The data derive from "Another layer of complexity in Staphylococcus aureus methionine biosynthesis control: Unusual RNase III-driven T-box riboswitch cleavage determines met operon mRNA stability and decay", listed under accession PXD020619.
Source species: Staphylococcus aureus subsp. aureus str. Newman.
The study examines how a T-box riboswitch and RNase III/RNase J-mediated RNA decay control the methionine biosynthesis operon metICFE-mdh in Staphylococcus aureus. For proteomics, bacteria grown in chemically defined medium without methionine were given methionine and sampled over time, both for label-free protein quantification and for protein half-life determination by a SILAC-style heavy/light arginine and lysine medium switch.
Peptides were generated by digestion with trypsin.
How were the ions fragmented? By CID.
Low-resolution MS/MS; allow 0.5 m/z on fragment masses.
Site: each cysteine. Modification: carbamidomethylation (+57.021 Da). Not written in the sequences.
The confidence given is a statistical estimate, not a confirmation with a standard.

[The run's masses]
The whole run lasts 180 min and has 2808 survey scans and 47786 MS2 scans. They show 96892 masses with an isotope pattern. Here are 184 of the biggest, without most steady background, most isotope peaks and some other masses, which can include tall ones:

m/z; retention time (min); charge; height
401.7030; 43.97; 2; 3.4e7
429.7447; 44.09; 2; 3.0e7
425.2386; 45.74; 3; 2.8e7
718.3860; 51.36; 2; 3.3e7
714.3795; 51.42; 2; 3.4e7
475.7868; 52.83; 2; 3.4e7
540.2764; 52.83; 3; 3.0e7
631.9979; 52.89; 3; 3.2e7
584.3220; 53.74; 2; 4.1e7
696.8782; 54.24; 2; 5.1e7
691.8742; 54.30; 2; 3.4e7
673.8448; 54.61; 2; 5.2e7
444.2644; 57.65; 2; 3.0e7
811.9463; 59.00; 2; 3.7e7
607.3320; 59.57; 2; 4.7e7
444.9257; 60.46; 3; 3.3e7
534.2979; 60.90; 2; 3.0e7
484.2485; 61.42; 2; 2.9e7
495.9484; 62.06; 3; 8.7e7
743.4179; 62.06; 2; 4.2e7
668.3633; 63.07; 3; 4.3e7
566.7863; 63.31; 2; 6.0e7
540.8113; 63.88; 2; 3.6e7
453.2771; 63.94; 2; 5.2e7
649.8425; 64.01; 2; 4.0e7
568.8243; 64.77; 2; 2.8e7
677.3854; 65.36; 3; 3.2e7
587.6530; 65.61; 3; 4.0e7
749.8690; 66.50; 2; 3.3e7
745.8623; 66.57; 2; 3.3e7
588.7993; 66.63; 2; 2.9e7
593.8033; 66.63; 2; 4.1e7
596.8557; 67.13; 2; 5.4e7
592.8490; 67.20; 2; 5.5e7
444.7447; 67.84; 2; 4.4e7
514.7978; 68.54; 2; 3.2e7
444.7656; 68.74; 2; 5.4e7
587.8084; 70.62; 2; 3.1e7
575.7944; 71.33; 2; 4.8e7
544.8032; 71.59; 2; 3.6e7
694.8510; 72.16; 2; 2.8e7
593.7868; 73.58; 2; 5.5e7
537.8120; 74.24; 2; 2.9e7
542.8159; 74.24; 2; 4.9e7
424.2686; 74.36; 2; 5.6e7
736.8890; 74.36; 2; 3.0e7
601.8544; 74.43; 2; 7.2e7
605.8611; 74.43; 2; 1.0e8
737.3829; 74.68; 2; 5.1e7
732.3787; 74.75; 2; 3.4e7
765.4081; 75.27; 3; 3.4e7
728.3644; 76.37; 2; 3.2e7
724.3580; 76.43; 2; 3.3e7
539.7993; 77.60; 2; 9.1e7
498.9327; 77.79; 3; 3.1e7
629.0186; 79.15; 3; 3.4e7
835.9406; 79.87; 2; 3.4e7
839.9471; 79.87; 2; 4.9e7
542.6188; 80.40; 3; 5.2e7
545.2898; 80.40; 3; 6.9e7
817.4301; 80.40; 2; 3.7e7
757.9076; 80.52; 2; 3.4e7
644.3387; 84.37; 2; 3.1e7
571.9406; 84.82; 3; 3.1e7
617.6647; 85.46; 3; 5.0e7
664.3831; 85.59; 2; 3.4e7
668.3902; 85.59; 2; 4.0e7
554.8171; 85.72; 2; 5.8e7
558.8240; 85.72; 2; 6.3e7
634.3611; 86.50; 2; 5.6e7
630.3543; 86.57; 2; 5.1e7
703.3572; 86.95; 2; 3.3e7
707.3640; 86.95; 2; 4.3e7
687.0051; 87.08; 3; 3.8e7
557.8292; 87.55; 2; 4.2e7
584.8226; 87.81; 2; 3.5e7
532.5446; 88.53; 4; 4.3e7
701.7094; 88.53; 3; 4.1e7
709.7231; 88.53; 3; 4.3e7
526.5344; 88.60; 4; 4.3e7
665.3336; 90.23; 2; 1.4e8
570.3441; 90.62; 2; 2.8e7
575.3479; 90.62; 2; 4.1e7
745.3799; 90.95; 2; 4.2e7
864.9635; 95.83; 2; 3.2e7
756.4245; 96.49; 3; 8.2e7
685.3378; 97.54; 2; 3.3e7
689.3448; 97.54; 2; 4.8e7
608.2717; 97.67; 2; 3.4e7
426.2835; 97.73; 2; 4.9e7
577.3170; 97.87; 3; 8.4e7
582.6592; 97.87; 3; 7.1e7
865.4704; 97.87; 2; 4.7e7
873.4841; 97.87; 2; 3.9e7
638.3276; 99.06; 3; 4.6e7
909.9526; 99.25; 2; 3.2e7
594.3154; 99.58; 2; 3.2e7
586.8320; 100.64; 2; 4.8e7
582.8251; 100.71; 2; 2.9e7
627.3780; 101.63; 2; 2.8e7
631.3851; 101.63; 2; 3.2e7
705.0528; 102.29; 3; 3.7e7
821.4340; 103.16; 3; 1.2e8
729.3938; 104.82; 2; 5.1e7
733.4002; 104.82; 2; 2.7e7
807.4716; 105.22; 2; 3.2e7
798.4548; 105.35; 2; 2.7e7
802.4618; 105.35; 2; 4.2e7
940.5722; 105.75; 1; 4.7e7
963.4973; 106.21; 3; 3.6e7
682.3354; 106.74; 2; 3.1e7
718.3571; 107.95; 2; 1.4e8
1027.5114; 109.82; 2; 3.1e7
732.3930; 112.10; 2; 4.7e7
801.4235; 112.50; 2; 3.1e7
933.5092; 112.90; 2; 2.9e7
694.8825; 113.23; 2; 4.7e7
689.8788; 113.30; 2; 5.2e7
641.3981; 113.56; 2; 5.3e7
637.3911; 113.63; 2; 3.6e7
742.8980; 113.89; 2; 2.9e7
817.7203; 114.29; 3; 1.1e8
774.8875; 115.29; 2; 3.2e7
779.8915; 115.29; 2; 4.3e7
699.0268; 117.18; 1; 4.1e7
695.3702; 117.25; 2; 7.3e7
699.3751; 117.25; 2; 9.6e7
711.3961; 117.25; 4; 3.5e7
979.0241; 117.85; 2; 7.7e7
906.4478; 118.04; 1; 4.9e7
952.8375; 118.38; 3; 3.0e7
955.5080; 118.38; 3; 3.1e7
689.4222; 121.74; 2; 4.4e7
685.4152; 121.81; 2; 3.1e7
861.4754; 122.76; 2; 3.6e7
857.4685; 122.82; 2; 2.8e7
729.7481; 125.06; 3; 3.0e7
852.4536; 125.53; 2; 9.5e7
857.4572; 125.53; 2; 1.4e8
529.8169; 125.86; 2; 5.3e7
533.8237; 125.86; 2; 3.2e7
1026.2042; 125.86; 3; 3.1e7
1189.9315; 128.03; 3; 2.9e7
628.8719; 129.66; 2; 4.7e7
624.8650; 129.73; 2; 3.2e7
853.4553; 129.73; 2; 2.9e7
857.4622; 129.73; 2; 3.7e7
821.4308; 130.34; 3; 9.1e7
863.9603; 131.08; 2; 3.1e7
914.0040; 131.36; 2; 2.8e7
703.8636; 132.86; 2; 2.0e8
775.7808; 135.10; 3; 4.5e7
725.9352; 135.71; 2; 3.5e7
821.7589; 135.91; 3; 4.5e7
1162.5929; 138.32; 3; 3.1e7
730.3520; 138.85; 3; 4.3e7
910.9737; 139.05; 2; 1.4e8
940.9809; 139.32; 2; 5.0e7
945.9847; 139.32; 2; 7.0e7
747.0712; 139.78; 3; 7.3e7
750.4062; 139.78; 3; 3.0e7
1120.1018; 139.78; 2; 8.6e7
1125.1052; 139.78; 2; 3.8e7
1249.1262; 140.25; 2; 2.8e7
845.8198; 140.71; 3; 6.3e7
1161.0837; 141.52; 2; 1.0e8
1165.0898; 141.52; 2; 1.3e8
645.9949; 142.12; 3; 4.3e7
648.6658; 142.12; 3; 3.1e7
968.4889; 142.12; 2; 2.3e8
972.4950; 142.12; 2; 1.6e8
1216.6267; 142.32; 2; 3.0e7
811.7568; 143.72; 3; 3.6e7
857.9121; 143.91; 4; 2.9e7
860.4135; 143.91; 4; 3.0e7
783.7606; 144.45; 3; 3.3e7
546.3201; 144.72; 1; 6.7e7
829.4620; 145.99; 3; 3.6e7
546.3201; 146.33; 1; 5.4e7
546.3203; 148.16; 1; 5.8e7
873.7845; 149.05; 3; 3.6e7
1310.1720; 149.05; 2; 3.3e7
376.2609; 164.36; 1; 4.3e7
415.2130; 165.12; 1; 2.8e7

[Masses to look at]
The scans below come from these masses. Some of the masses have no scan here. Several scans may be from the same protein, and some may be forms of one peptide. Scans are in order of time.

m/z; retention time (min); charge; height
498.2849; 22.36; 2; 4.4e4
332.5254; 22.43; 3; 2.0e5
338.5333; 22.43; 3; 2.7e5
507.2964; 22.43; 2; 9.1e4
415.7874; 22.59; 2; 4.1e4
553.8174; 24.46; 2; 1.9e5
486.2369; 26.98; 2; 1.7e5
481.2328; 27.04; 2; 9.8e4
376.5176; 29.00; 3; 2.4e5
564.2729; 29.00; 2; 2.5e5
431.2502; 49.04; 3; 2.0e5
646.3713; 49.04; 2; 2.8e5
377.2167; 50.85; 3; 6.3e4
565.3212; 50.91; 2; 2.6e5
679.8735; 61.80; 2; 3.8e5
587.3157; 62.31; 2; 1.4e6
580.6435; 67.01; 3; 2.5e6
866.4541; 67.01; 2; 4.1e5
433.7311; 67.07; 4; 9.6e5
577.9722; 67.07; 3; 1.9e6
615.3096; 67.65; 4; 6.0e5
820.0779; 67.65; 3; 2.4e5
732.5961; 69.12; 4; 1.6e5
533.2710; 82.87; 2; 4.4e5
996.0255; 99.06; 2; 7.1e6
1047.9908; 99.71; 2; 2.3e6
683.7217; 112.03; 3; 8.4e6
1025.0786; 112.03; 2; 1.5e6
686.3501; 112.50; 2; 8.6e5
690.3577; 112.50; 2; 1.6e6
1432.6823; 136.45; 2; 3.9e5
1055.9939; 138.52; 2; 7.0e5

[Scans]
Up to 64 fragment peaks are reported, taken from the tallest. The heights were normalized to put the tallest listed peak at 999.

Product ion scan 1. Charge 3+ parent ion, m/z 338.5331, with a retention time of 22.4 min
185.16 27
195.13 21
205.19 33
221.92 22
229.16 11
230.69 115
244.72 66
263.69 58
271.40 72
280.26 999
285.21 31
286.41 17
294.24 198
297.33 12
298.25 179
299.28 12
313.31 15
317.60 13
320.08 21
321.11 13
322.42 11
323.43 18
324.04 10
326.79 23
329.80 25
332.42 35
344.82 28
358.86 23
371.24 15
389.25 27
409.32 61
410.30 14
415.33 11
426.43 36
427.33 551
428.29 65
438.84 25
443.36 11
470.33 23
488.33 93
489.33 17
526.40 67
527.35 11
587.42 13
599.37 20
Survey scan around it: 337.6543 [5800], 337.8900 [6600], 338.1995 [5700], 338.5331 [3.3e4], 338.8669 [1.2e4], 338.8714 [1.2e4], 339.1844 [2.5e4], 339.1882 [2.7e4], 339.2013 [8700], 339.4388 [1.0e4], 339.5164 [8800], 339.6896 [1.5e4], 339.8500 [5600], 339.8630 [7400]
Possible peptides:
#1 HK[+8.0142]DVVELR[+10.0083] (confidence 0.99)
What each peak is:
185.16 → y1
298.25 → y2
427.33 → y3
526.40 → y4
263.69 → y4++
438.84 → y7++
389.25 → b3
195.13 → b3++
488.33 → b4
244.72 → b4++
294.24 → b5++
358.86 → b6++
280.26 → y2-H2O
409.32 → y3-H2O
470.33 → b4-H2O
410.30 → y3-H2O iso1
428.29 → y3 iso1
489.33 → b4 iso1
527.35 → y4 iso1

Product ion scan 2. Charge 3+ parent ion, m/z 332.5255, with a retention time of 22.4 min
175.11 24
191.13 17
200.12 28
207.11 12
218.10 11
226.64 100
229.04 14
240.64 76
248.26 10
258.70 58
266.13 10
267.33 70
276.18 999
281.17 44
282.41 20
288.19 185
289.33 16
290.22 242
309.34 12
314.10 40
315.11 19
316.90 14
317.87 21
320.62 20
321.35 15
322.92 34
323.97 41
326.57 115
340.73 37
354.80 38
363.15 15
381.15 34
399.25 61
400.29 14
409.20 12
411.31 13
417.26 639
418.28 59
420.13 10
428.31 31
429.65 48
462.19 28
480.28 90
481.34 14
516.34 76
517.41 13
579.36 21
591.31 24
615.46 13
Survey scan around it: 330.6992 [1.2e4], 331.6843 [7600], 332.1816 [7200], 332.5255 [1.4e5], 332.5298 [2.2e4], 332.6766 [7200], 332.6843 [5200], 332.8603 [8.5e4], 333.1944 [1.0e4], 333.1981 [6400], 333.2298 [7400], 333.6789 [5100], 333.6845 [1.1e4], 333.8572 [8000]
Possible peptides:
#1 HKDVVELR (confidence 0.99)
What each peak is:
175.11 → y1
288.19 → y2
417.26 → y3
516.34 → y4
258.70 → y4++
381.15 → b3
480.28 → b4
240.64 → b4++
579.36 → b5
290.22 → b5++
354.80 → b6++
399.25 → y3-H2O
326.57 → precursor-H2O+++
400.29 → y3-H2O iso1
418.28 → y3 iso1
481.34 → b4 iso1
517.41 → y4 iso1

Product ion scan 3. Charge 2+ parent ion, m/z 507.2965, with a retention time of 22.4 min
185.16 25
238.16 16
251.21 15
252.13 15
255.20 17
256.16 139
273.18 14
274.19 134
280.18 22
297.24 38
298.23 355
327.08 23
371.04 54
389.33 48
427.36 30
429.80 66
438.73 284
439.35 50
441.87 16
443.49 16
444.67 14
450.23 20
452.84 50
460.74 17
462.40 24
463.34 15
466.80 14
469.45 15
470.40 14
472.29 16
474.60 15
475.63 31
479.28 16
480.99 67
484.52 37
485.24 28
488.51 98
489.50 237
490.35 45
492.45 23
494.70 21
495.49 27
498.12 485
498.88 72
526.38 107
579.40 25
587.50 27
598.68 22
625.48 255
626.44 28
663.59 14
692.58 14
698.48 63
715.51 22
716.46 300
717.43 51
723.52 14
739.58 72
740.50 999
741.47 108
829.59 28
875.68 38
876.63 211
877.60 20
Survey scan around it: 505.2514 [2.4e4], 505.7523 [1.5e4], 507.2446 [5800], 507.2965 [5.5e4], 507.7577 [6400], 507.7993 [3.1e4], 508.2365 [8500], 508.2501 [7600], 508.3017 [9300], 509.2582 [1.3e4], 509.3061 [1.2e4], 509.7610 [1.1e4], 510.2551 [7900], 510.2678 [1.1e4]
Same neutral mass as scan 1, in a different charge state and at about the same time. Shared peaks include that scan's b3, b4, y1, y2, y3, y4 and y7++.
Possible peptides:
#1 HK[+8.0142]DVVELR[+10.0083] (confidence 0.99)
What each peak is:
185.16 → y1
298.23 → y2
427.36 → y3
526.38 → y4
625.48 → y5
740.50 → y6
876.63 → y7
438.73 → y7++
274.19 → b2
389.33 → b3
488.51 → b4
587.50 → b5
716.46 → b6
829.59 → b7
280.18 → y2-H2O
256.16 → b2-H2O
698.48 → b6-H2O
498.12 → precursor-H2O++
626.44 → y5 iso1
717.43 → b6 iso1
741.47 → y6 iso1
877.60 → y7 iso1

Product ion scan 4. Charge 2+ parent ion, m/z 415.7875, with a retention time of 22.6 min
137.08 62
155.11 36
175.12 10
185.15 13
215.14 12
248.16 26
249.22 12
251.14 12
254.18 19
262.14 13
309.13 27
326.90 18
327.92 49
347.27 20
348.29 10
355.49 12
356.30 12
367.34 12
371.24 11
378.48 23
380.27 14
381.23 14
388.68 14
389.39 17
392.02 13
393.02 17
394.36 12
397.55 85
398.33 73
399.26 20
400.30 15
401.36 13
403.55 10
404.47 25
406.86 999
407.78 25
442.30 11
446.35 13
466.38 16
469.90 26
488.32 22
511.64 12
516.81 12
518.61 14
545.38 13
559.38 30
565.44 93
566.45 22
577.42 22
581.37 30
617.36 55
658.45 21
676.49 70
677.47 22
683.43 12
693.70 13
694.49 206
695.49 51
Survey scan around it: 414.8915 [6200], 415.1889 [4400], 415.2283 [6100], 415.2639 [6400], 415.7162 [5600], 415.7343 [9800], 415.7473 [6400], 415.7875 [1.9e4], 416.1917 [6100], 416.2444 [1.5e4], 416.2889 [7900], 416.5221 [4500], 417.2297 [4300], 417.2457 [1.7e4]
Possible peptides:
#1 K[+8.0142]EVVLVK[+8.0142] (confidence 0.99)
What each peak is:
155.11 → y1
565.44 → y5
694.49 → y6
577.42 → b5
137.08 → y1-H2O
248.16 → b2-H2O
347.27 → b3-H2O
559.38 → b5-H2O
658.45 → b6-H2O
406.86 → precursor-H2O++
566.45 → y5 iso1
695.49 → y6 iso1

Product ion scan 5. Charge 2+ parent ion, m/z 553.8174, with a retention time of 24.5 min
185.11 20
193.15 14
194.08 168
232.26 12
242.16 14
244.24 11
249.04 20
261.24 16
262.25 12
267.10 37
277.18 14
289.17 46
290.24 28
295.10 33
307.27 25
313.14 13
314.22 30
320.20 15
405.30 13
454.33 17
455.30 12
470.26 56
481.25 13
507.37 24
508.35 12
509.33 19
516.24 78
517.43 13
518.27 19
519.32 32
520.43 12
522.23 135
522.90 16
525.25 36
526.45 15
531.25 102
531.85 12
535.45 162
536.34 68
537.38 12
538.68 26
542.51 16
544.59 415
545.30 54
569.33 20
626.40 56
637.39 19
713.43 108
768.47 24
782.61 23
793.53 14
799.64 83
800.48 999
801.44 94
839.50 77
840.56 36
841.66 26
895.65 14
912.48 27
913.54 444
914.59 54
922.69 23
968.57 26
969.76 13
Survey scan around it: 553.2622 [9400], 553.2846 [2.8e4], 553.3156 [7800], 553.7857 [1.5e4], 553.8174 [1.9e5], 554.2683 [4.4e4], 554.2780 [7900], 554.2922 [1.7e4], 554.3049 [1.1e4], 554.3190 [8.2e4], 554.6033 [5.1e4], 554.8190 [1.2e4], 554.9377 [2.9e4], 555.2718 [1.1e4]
Possible peptides:
#1 LAQSK[+8.0142]TDAVR[+10.0083] (confidence 0.25)
#2 other (confidence 0.75)
What each peak is:
470.26 → y4
267.10 → y2-NH3
295.10 → b3-H2O
519.32 → b5-NH3
544.59 → precursor-H2O++
520.43 → b5-NH3 iso1

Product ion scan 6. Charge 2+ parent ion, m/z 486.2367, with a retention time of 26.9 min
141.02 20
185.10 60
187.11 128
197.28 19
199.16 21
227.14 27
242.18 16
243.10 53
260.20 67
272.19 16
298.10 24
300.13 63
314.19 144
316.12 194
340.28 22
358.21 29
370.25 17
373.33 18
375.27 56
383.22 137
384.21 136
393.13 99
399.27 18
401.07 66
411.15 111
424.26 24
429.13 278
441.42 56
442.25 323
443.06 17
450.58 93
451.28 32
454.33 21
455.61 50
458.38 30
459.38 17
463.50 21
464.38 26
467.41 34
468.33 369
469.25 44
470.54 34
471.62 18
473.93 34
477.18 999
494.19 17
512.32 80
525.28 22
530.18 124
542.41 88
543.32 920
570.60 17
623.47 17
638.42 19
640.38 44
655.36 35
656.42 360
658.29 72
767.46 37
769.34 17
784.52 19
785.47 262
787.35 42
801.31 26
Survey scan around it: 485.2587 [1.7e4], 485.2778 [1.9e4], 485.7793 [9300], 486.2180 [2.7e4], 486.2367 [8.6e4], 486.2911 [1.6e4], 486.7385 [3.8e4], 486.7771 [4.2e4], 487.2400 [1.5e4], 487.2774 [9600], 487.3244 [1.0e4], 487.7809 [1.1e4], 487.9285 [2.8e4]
Possible peptides:
#1 ADELTQER[+10.0083] (confidence 0.99)
What each peak is:
185.10 → y1
314.19 → y2
442.25 → y3
543.32 → y4
656.42 → y5
785.47 → y6
393.13 → y6++
187.11 → b2
316.12 → b3
429.13 → b4
530.18 → b5
658.29 → b6
787.35 → b7
424.26 → y3-H2O
525.28 → y4-H2O
767.46 → y6-H2O
298.10 → b3-H2O
411.15 → b4-H2O
512.32 → b5-H2O
640.38 → b6-H2O
477.18 → precursor-H2O++
443.06 → y3 iso1

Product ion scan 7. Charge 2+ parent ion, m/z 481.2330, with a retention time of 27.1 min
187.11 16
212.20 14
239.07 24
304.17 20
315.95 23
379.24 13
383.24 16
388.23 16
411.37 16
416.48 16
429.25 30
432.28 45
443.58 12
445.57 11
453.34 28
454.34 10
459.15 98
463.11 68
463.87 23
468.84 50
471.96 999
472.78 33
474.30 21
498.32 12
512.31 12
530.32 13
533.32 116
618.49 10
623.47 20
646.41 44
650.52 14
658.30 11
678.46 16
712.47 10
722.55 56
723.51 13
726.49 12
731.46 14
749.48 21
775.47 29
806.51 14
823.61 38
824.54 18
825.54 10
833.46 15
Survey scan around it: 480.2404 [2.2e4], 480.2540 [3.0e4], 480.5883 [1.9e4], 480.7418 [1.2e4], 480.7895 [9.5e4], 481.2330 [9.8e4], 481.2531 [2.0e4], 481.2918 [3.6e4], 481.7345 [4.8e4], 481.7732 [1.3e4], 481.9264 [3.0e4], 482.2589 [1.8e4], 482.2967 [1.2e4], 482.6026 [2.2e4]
Against scan 6, the neutral mass is about 10.01 Da lighter. Shared peaks include scan 6's b4. Shifted by that mass: that scan's y3 to 432.28, y4 to 533.32, y5 to 646.41, y6 to 775.47.
Possible peptides:
#1 ADELTQER (confidence 0.99)
What each peak is:
432.28 → y3
533.32 → y4
646.41 → y5
775.47 → y6
429.25 → b4
471.96 → precursor-H2O++

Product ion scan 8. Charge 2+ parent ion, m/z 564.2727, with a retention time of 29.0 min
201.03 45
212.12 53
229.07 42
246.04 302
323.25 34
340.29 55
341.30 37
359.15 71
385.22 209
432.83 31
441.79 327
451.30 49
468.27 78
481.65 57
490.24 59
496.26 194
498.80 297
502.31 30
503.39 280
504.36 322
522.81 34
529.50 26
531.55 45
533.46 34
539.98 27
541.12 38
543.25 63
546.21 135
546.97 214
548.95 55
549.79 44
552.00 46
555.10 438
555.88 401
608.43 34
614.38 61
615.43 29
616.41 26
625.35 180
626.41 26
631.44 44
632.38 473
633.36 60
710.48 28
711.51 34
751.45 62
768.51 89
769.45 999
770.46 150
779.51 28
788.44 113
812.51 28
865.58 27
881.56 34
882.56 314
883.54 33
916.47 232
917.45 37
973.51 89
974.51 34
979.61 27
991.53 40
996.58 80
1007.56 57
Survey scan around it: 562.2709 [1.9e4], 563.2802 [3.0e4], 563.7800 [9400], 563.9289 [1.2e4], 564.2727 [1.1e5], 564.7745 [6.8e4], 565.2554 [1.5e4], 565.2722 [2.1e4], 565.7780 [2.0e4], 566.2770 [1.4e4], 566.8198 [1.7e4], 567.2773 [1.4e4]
Possible peptides:
#1 MNIHEYQGK[+8.0142] (confidence 0.99)
What each peak is:
212.12 → y2
340.29 → y3
503.39 → y4
632.38 → y5
769.45 → y6
385.22 → y6++
882.56 → y7
441.79 → y7++
996.58 → y8
498.80 → y8++
246.04 → b2
359.15 → b3
496.26 → b4
625.35 → b5
788.44 → b6
916.47 → b7
973.51 → b8
323.25 → y3-NH3
614.38 → y5-H2O
751.45 → y6-H2O
865.58 → y7-NH3
979.61 → y8-NH3
229.07 → b2-NH3
468.27 → a4
555.10 → precursor-H2O++
626.41 → b5 iso1
633.36 → y5 iso1
770.46 → y6 iso1
883.54 → y7 iso1
917.45 → b7 iso1
974.51 → b8 iso1

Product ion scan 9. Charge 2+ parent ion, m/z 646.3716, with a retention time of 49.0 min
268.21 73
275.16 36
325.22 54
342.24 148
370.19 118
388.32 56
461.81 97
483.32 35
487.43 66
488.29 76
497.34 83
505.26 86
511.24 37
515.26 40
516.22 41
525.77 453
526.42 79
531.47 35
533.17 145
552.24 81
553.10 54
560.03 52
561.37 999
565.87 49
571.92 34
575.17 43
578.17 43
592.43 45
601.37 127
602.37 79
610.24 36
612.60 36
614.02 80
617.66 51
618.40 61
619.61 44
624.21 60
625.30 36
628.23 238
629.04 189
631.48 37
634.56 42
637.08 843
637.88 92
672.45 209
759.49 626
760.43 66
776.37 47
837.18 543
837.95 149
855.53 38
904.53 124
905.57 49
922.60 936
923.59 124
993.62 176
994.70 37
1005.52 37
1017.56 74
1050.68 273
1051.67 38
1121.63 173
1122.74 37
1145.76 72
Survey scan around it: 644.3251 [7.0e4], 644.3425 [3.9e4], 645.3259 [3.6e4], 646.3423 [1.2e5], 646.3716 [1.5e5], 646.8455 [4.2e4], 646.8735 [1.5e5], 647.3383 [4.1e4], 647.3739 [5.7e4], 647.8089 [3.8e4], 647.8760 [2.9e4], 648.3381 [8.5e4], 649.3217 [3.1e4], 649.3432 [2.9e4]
Possible peptides:
#1 GLAGAYSANVLKK (confidence 0.99)
What each peak is:
275.16 → y2
388.32 → y3
487.43 → y4
601.37 → y5
672.45 → y6
759.49 → y7
922.60 → y8
461.81 → y8++
993.62 → y9
497.34 → y9++
1050.68 → y10
525.77 → y10++
1121.63 → y11
561.37 → y11++
370.19 → b5
533.17 → b6
1017.56 → b11
1145.76 → b12
515.26 → b6-H2O
342.24 → a5
505.26 → a6
904.53 → b10 or y8-H2O
637.08 → precursor-H2O++
760.43 → y7 iso1
923.59 → y8 iso1
994.70 → y9 iso1
1051.67 → y10 iso1
1122.74 → y11 iso1

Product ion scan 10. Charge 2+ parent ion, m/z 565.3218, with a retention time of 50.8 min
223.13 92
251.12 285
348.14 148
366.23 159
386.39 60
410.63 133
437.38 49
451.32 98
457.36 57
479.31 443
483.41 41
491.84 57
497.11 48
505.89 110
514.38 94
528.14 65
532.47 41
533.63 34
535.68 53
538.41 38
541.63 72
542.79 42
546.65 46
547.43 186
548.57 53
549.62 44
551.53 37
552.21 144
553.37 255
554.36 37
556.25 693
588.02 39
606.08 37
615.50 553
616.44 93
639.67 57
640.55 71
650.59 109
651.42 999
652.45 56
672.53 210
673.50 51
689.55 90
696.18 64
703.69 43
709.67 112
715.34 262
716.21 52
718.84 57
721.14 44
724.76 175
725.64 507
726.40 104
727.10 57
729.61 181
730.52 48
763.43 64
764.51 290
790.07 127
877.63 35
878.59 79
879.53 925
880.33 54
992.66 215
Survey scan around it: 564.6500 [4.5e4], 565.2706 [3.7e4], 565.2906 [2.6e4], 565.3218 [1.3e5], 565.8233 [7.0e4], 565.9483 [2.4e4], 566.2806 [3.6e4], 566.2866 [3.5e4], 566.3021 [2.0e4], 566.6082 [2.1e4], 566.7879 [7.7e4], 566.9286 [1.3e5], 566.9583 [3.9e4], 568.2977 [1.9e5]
Possible peptides:
#1 HLDIPAGAAVR[+10.0083] (confidence 0.99)
What each peak is:
483.41 → y5
651.42 → y7
764.51 → y8
879.53 → y9
992.66 → y10
251.12 → b2
366.23 → b3
479.31 → b4
348.14 → b3-H2O
223.13 → a2
451.32 → a4
556.25 → precursor-H2O++
652.45 → y7 iso1
880.33 → y9 iso1

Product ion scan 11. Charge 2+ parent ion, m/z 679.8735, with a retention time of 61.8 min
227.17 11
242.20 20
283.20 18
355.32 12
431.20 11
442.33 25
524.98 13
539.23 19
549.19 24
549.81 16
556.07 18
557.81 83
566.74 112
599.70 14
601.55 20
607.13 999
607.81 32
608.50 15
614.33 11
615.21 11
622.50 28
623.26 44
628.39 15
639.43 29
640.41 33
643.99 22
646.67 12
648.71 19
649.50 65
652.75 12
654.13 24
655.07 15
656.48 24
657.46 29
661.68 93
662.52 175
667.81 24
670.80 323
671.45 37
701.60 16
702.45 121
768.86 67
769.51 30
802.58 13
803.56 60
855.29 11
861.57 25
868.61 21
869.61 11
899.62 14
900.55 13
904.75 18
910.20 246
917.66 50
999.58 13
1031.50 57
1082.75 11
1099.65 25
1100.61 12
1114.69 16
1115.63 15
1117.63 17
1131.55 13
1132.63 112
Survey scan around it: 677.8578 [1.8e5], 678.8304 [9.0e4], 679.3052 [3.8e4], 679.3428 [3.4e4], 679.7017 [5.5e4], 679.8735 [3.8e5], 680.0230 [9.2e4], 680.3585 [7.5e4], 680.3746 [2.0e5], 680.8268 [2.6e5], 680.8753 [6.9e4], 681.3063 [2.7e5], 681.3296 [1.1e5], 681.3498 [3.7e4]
Possible peptides:
#1 LLTNNTPYSISK[+8.0142] (confidence 0.99)
What each peak is:
702.45 → y6
803.56 → y7
1031.50 → y9
1132.63 → y10
566.74 → y10++
657.46 → b6
557.81 → y10-H2O++
639.43 → b6-H2O
640.41 → b6-NH3
1099.65 → b10-H2O
670.80 → precursor-H2O++

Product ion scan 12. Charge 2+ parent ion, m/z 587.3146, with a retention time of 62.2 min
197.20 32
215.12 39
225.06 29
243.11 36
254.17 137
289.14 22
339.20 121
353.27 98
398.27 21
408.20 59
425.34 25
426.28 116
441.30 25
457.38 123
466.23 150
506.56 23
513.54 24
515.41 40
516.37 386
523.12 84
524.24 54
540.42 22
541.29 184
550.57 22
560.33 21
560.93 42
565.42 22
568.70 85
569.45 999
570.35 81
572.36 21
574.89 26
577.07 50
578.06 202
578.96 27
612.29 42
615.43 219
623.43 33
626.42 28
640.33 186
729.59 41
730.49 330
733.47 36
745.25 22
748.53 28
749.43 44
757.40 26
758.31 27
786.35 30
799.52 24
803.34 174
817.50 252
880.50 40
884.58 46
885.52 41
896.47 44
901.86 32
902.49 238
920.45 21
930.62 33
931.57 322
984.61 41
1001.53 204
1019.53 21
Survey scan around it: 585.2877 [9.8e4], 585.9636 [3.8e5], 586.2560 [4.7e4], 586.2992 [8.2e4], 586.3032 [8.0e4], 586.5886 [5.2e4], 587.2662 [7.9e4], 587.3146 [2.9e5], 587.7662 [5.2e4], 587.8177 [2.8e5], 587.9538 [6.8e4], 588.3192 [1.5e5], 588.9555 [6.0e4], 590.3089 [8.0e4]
Possible peptides:
#1 ELNSDVYVVK[+8.0142] (confidence 0.99)
What each peak is:
254.17 → y2
353.27 → y3
516.37 → y4
615.43 → y5
730.49 → y6
817.50 → y7
931.57 → y8
466.23 → y8++
523.12 → y9++
243.11 → b2
920.45 → b8
1019.53 → b9
799.52 → y7-H2O
457.38 → y8-H2O++
225.06 → b2-H2O
339.20 → b3-H2O
426.28 → b4-H2O
541.29 → b5-H2O
640.33 → b6-H2O
803.34 → b7-H2O
902.49 → b8-H2O
1001.53 → b9-H2O
215.12 → a2

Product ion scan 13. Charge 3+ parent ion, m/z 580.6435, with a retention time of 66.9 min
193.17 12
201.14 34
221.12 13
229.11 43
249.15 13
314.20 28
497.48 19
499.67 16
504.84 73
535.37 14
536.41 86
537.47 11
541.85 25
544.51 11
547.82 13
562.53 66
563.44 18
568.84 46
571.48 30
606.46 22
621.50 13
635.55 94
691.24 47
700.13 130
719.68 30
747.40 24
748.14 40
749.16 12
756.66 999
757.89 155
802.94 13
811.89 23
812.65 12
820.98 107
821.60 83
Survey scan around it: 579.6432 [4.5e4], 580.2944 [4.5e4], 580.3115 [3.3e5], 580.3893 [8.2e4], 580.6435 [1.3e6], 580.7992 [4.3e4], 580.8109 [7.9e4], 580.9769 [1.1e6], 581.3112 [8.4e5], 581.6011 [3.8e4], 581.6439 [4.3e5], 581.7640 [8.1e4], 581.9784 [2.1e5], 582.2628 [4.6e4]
Possible peptides:
#1 VELENGHEILAHVSGK[+8.0142] (confidence 0.90)
What each peak is:
606.46 → y6
719.68 → y7
635.55 → y12++
700.13 → y13++
756.66 → y14++
820.98 → y15++
229.11 → b2
201.14 → a2
314.20 → a3

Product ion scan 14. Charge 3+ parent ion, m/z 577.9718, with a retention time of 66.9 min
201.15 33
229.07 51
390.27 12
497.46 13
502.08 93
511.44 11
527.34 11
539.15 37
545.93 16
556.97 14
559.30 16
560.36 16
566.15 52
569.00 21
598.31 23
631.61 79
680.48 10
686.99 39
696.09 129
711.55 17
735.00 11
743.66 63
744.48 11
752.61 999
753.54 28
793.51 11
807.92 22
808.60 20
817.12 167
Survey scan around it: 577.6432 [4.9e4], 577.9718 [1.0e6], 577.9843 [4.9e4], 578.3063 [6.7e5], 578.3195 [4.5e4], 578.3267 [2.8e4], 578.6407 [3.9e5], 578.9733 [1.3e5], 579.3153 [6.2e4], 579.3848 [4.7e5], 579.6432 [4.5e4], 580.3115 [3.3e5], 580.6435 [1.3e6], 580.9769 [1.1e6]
Relative to scan 13, this peptide measures about 8.02 Da lighter. The peaks in common include that scan's b2. Shifted by that mass, divided by the ion's charge: scan 13's y6 to 598.31, y12++ to 631.61, y13++ to 696.09, y14++ to 752.61, y15++ to 817.12.
Possible peptides:
#1 VELENGHEILAHVSGK (confidence 0.99)
What each peak is:
598.31 → y6
631.61 → y12++
696.09 → y13++
752.61 → y14++
817.12 → y15++
229.07 → b2
686.99 → y13-H2O++
743.66 → y14-H2O++
807.92 → y15-H2O++
201.15 → a2
502.08 → y14+++ or b9-H2O++

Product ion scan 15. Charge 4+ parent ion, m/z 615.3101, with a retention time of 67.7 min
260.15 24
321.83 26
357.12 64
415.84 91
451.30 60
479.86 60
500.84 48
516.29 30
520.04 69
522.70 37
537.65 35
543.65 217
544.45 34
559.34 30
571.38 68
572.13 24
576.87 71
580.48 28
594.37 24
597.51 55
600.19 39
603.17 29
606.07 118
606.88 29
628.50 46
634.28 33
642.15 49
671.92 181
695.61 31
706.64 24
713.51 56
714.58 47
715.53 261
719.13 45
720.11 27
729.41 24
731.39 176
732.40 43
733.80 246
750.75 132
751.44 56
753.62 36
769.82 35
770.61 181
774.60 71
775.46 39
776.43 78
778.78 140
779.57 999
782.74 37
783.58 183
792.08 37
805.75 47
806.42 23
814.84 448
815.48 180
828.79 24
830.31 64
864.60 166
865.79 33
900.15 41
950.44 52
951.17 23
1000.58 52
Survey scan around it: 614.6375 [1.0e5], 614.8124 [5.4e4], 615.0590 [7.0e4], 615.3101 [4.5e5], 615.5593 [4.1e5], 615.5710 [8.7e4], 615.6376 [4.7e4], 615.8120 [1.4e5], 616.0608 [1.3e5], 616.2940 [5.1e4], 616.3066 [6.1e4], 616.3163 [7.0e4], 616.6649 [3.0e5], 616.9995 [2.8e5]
Possible peptides:
#1 MQDAITAVAGASSNTNHPMLR[+10.0083]PR[+10.0083] (confidence 0.99)
What each peak is:
715.53 → y12++
750.75 → y13++
779.57 → y14++
814.84 → y15++
543.65 → y15+++
864.60 → y16++
900.15 → y17++
733.80 → y21+++
260.15 → b2
559.34 → b5
731.39 → b7
830.31 → b8
415.84 → b8++
671.92 → y11++ or y19+++
770.61 → y14-H2O++ or y22-H2O+++
732.40 → b7 iso1

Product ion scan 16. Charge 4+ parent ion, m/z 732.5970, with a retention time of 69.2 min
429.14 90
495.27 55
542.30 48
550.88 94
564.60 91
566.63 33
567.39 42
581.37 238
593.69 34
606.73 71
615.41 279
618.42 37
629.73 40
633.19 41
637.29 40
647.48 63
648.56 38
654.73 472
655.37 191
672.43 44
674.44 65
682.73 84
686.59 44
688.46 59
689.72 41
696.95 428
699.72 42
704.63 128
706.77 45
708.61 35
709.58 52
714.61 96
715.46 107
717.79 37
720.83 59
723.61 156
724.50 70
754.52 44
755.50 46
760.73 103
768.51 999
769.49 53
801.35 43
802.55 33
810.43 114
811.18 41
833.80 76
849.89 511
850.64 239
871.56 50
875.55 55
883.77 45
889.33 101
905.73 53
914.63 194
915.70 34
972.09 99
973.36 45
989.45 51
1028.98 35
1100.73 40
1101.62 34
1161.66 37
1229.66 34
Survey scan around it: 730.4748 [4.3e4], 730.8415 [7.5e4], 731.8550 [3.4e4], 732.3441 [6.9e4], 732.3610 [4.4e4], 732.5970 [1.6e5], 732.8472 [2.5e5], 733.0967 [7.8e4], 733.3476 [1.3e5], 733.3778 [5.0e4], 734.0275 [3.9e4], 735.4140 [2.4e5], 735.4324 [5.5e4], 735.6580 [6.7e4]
Possible peptides:
#1 VYR[+10.0083]PTDENDEYAGVFGDNGAENVNK[+8.0142]K[+8.0142] (confidence 0.99)
What each peak is:
618.42 → y5
875.55 → y8
989.45 → y9
1161.66 → y11
581.37 → y11++
654.73 → y12++
704.63 → y13++
768.51 → y15++
849.89 → y16++
914.63 → y17++
972.09 → y18++
1028.98 → y19++
889.33 → y24+++
429.14 → b3
871.56 → b7
550.88 → b9++
1229.66 → b10
615.41 → b10++
696.95 → b11++
760.73 → b13++
810.43 → b14++

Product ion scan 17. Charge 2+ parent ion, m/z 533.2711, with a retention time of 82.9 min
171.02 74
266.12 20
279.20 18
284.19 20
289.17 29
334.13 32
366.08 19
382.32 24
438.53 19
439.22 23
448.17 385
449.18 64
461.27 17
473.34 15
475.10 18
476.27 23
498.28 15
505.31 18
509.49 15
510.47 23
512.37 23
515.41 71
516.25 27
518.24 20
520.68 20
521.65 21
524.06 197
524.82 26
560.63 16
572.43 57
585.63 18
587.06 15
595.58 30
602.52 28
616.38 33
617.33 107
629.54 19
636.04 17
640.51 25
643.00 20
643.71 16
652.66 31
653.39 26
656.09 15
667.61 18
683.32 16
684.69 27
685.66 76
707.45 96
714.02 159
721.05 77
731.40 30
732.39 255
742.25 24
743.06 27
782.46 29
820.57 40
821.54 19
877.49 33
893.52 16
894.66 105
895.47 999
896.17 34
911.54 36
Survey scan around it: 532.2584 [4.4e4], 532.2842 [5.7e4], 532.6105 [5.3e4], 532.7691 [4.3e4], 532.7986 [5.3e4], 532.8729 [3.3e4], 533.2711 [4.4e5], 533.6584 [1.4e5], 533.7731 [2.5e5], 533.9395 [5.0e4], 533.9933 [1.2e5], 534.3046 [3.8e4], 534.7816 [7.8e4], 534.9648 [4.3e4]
Possible peptides:
#1 GIYDSFVEK[+8.0142] (confidence 0.99)
What each peak is:
284.19 → y2
617.33 → y5
732.39 → y6
895.47 → y7
448.17 → y7++
171.02 → b2
334.13 → b3
449.18 → b4
683.32 → b6
782.46 → b7
911.54 → b8
512.37 → y4-H2O
877.49 → y7-H2O
518.24 → b5-H2O
524.06 → precursor-H2O++

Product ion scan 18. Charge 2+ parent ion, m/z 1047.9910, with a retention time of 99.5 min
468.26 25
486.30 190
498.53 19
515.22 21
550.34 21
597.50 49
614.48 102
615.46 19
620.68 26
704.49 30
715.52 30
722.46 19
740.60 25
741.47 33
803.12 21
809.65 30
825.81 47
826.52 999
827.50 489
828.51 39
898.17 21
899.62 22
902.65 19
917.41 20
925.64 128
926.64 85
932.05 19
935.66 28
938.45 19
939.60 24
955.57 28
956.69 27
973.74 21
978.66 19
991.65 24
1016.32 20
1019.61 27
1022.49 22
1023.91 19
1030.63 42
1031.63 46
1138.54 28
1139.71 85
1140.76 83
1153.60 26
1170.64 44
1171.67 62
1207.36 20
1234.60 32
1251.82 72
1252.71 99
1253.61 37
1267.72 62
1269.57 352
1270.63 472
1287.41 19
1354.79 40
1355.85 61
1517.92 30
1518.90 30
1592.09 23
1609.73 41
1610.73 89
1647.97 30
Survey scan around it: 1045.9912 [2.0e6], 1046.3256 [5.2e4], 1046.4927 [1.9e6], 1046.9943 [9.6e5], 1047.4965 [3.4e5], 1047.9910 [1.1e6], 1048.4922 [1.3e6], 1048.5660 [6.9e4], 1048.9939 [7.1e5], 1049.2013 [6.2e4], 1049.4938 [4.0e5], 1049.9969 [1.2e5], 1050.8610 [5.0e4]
Possible peptides:
#1 GYDIEYSQVDVPDQPSFK[+8.0142] (confidence 0.99)
What each peak is:
486.30 → y4
614.48 → y5
826.52 → y7
925.64 → y8
1139.71 → y10
1267.72 → y11
1354.79 → y12
1517.92 → y13
1019.61 → y17++
741.47 → b6
1170.64 → b10
1269.57 → b11
1609.73 → b14
597.50 → y5-NH3
938.45 → b8-H2O
939.60 → b8-NH3
1153.60 → b10-NH3
1252.71 → b11-NH3
550.34 → a5
615.46 → y5 iso1
827.50 → y7 iso1
926.64 → y8 iso1
1253.61 → b11-NH3 iso1
1518.90 → y13 iso1

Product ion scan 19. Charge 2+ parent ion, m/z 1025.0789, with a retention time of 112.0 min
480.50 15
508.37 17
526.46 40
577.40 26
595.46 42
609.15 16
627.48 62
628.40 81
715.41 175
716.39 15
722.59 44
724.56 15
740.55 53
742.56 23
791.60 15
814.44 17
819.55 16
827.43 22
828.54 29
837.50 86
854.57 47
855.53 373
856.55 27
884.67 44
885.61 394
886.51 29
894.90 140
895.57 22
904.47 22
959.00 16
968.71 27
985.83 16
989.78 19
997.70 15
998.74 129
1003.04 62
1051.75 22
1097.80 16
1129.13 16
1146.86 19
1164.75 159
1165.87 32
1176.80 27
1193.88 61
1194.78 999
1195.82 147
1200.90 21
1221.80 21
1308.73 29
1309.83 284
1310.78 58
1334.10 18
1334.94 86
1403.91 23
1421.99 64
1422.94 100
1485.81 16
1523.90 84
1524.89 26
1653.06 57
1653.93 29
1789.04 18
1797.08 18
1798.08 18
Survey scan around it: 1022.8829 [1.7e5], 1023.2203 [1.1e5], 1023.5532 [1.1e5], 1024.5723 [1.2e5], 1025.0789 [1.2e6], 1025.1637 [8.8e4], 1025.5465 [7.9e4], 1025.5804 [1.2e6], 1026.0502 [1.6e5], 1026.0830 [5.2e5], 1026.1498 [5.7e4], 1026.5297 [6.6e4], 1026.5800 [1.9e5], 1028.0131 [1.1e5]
Possible peptides:
#1 IFK[+8.0142]ETIDPVIGLSPFQAR[+10.0083] (confidence 0.99)
What each peak is:
628.40 → y5
715.41 → y6
828.54 → y7
885.61 → y8
998.74 → y9
1194.78 → y11
1309.83 → y12
1422.94 → y13
1523.90 → y14
1653.06 → y15
894.90 → y16++
968.71 → y17++
526.46 → b4
627.48 → b5
740.55 → b6
855.53 → b7
1051.75 → b9
1164.75 → b10
1221.80 → b11
1334.94 → b12
1421.99 → b13
1176.80 → y11-H2O
508.37 → b4-H2O
722.59 → b6-H2O
837.50 → b7-H2O
1403.91 → b13-H2O
1193.88 → a11
716.39 → y6 iso1
856.55 → b7 iso1
886.51 → y8 iso1
1165.87 → b10 iso1
1195.82 → y11 iso1
1310.78 → y12 iso1
1524.89 → y14 iso1
1653.93 → y15 iso1

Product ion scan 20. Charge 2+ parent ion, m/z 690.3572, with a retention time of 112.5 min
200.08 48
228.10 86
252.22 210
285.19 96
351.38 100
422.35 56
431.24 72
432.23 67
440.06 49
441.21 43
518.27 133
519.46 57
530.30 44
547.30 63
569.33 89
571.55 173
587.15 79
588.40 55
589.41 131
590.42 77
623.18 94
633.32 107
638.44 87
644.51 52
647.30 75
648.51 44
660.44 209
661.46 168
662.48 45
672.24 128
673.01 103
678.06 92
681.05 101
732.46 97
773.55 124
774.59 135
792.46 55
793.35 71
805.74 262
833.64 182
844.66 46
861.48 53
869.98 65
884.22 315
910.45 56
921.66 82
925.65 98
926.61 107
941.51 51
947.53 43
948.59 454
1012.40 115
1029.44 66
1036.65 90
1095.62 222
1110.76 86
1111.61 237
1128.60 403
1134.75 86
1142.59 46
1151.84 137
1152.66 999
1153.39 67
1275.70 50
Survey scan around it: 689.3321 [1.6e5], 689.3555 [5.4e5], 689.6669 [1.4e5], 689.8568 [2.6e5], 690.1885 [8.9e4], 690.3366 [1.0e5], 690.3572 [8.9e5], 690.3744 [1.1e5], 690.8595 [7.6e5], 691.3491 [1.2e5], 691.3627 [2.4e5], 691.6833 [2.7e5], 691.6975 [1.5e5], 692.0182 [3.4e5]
Possible peptides:
#1 NLGFDTYFAVPK[+8.0142] (confidence 0.99)
What each peak is:
252.22 → y2
351.38 → y3
422.35 → y4
569.33 → y5
732.46 → y6
833.64 → y7
948.59 → y8
1095.62 → y9
1152.66 → y10
633.32 → y11++
228.10 → b2
285.19 → b3
547.30 → b5
1029.44 → b9
1128.60 → b10
530.30 → b5-NH3
793.35 → b7-H2O
941.51 → b8-NH3
1111.61 → b10-NH3
200.08 → a2

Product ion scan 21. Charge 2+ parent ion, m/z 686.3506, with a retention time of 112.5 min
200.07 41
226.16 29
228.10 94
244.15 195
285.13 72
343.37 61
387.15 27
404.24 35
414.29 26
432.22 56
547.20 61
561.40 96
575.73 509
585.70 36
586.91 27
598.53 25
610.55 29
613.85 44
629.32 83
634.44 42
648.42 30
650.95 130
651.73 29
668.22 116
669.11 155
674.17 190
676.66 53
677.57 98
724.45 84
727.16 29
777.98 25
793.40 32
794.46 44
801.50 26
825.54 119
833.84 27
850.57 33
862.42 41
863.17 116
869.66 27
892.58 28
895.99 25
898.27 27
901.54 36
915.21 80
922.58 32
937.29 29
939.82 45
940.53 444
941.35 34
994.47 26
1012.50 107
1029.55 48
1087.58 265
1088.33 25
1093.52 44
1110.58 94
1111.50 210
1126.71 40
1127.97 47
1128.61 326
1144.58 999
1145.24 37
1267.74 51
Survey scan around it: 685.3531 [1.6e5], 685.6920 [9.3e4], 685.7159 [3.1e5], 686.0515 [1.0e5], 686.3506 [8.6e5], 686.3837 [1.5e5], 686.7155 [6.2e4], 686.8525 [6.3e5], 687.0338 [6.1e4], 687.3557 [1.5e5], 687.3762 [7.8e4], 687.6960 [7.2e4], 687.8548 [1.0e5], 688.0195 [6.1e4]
Compared with scan 20, the neutral mass is about 8.01 Da lighter. Shared peaks include that scan's b2, b3, b5, b9 and b10. Shifted by that mass: scan 20's y2 to 244.15, y3 to 343.37, y5 to 561.40, y6 to 724.45, y7 to 825.54.
Possible peptides:
#1 NLGFDTYFAVPK (confidence 0.99)
What each peak is:
244.15 → y2
343.37 → y3
561.40 → y5
724.45 → y6
825.54 → y7
940.53 → y8
1087.58 → y9
1144.58 → y10
629.32 → y11++
228.10 → b2
285.13 → b3
432.22 → b4
547.20 → b5
648.42 → b6
1029.55 → b9
1128.61 → b10
226.16 → y2-H2O
922.58 → y8-H2O
793.40 → b7-H2O
794.46 → b7-NH3
1012.50 → b9-NH3
1110.58 → b10-H2O
1111.50 → b10-NH3
404.24 → a4
677.57 → precursor-H2O++

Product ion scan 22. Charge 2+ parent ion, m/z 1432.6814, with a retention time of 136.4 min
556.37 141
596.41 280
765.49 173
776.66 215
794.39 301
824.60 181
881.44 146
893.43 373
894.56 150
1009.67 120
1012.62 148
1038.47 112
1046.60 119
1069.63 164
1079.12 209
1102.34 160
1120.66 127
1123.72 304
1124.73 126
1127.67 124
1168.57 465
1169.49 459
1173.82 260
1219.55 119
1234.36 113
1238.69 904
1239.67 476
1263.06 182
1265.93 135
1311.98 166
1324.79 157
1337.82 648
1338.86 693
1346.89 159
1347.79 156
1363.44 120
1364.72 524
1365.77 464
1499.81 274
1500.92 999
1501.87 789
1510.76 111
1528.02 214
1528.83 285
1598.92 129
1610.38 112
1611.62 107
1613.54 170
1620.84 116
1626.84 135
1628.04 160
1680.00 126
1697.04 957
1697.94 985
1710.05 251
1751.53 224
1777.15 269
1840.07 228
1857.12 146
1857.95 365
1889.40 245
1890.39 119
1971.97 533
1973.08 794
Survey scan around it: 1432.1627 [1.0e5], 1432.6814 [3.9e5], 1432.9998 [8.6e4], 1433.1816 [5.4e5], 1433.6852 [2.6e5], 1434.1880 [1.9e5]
Possible peptides:
#1 EIFEQFVDCPVYVDNDANIAALGEK[+8.0142] (confidence 0.99)
What each peak is:
596.41 → y6
894.56 → y9
1009.67 → y10
1123.72 → y11
1238.69 → y12
1337.82 → y13
1500.92 → y14
1697.04 → y16
1971.97 → y18
1173.82 → y21++
1311.98 → y23++
794.39 → b6
893.43 → b7
1168.57 → b9
1364.72 → b11
1626.84 → b13
1680.00 → y16-NH3
1510.76 → b12-NH3
1124.73 → y11 iso1
1239.67 → y12 iso1
1365.77 → b11 iso1
1501.87 → y14 iso1
1628.04 → b13 iso1
1697.94 → y16 iso1
1973.08 → y18 iso1

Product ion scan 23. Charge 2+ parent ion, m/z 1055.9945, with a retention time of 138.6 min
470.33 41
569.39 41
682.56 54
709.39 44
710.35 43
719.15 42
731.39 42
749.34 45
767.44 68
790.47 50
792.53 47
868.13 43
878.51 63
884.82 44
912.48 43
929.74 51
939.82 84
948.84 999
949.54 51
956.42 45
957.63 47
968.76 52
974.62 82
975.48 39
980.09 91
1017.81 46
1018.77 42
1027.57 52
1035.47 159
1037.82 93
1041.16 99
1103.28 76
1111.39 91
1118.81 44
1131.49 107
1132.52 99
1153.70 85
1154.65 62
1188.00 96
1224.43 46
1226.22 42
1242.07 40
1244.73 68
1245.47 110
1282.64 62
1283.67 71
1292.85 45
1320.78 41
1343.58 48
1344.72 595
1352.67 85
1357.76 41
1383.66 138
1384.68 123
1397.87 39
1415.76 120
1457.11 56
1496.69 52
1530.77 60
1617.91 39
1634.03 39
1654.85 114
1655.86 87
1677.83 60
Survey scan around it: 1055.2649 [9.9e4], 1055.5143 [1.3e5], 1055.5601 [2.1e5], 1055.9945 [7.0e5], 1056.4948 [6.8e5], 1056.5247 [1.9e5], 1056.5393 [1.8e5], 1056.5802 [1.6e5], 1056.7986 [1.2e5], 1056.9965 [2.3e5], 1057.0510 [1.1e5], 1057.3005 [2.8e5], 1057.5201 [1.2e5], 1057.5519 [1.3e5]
Possible peptides:
#1 SSVCFDAPSWYELVVEGR[+10.0083] (confidence 0.99)
What each peak is:
470.33 → y4
569.39 → y5
682.56 → y6
974.62 → y8
1344.72 → y11
1415.76 → y12
1530.77 → y13
1677.83 → y14
767.44 → b7
957.63 → y8-NH3
1397.87 → y12-H2O
749.34 → b7-H2O
1282.64 → b11-H2O
975.48 → y8 iso1

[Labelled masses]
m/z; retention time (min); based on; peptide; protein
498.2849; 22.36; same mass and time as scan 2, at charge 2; HKDVVELR; sucC
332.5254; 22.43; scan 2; HKDVVELR; sucC
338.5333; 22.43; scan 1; HK[+8.0142]DVVELR[+10.0083]; sucC
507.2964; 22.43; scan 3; HK[+8.0142]DVVELR[+10.0083]; sucC
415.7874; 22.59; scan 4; K[+8.0142]EVVLVK[+8.0142]; ADP-ribose pyrophosphatase (A0A0H3K893)
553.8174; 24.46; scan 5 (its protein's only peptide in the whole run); LAQSK[+8.0142]TDAVR[+10.0083] (only a guess); Extracellular matrix-binding protein ebh (A0A380DTT4), if the peptide is right (rests on one peptide)
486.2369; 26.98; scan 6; ADELTQER[+10.0083]; NWMN_0443
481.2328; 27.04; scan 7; ADELTQER; NWMN_0443
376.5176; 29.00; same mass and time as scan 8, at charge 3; MNIHEYQGK[+8.0142]; sucC
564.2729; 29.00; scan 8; MNIHEYQGK[+8.0142]; sucC
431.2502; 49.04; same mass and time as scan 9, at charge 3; GLAGAYSANVLKK; atpG
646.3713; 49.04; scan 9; GLAGAYSANVLKK; atpG
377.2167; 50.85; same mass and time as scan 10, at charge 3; HLDIPAGAAVR[+10.0083]; ureB
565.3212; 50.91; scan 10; HLDIPAGAAVR[+10.0083]; ureB
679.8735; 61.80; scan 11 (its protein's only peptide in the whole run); LLTNNTPYSISK[+8.0142]; Uncharacterized protein (A0A0H3KCI3) (rests on one peptide)
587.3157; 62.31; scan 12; ELNSDVYVVK[+8.0142]; sucC
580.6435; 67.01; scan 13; VELENGHEILAHVSGK[+8.0142]; infA
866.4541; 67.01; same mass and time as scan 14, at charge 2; VELENGHEILAHVSGK; infA
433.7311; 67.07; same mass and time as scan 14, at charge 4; VELENGHEILAHVSGK; infA
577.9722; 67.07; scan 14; VELENGHEILAHVSGK; infA
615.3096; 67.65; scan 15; MQDAITAVAGASSNTNHPMLR[+10.0083]PR[+10.0083]; atpG
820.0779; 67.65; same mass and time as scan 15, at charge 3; MQDAITAVAGASSNTNHPMLR[+10.0083]PR[+10.0083]; atpG
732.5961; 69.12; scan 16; VYR[+10.0083]PTDENDEYAGVFGDNGAENVNK[+8.0142]K[+8.0142]; ureB
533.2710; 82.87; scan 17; GIYDSFVEK[+8.0142]; glk
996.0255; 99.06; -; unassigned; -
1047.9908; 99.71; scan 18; GYDIEYSQVDVPDQPSFK[+8.0142]; atpG
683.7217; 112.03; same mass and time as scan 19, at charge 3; IFK[+8.0142]ETIDPVIGLSPFQAR[+10.0083]; sucC
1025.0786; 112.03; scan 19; IFK[+8.0142]ETIDPVIGLSPFQAR[+10.0083]; sucC
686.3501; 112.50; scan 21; NLGFDTYFAVPK; lipM
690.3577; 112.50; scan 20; NLGFDTYFAVPK[+8.0142]; lipM
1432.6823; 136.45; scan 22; EIFEQFVDCPVYVDNDANIAALGEK[+8.0142]; glk
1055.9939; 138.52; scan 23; SSVCFDAPSWYELVVEGR[+10.0083]; lipM

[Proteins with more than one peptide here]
- Scans 1, 2, 3, 8, 12 and 19: 4 peptides of Succinate--CoA ligase [ADP-forming] subunit beta (sucC, A6QGE5). These scans cover residues 1-9, 37-46, 144-161 and 226-233 of its 388 residues.
- Scans 9, 15 and 18: 3 peptides of ATP synthase gamma chain (atpG, A6QIU8). These scans cover residues 49-71, 86-98 and 130-147 of its 288 residues.
- Scans 10 and 16: 2 peptides of Urease subunit beta (ureB, A6QJC9). These scans cover residues 60-70 and 106-131 of its 136 residues.
- Scans 17 and 22: 2 peptides of Glucokinase (glk, A0A0H3K8S3). These scans cover residues 47-55 and 100-124 of its 328 residues.
- Scans 20, 21 and 23: 2 peptides of Octanoyltransferase LipM (lipM, A0A0H3K8B7). These scans cover residues 122-133 and 146-163 of its 276 residues.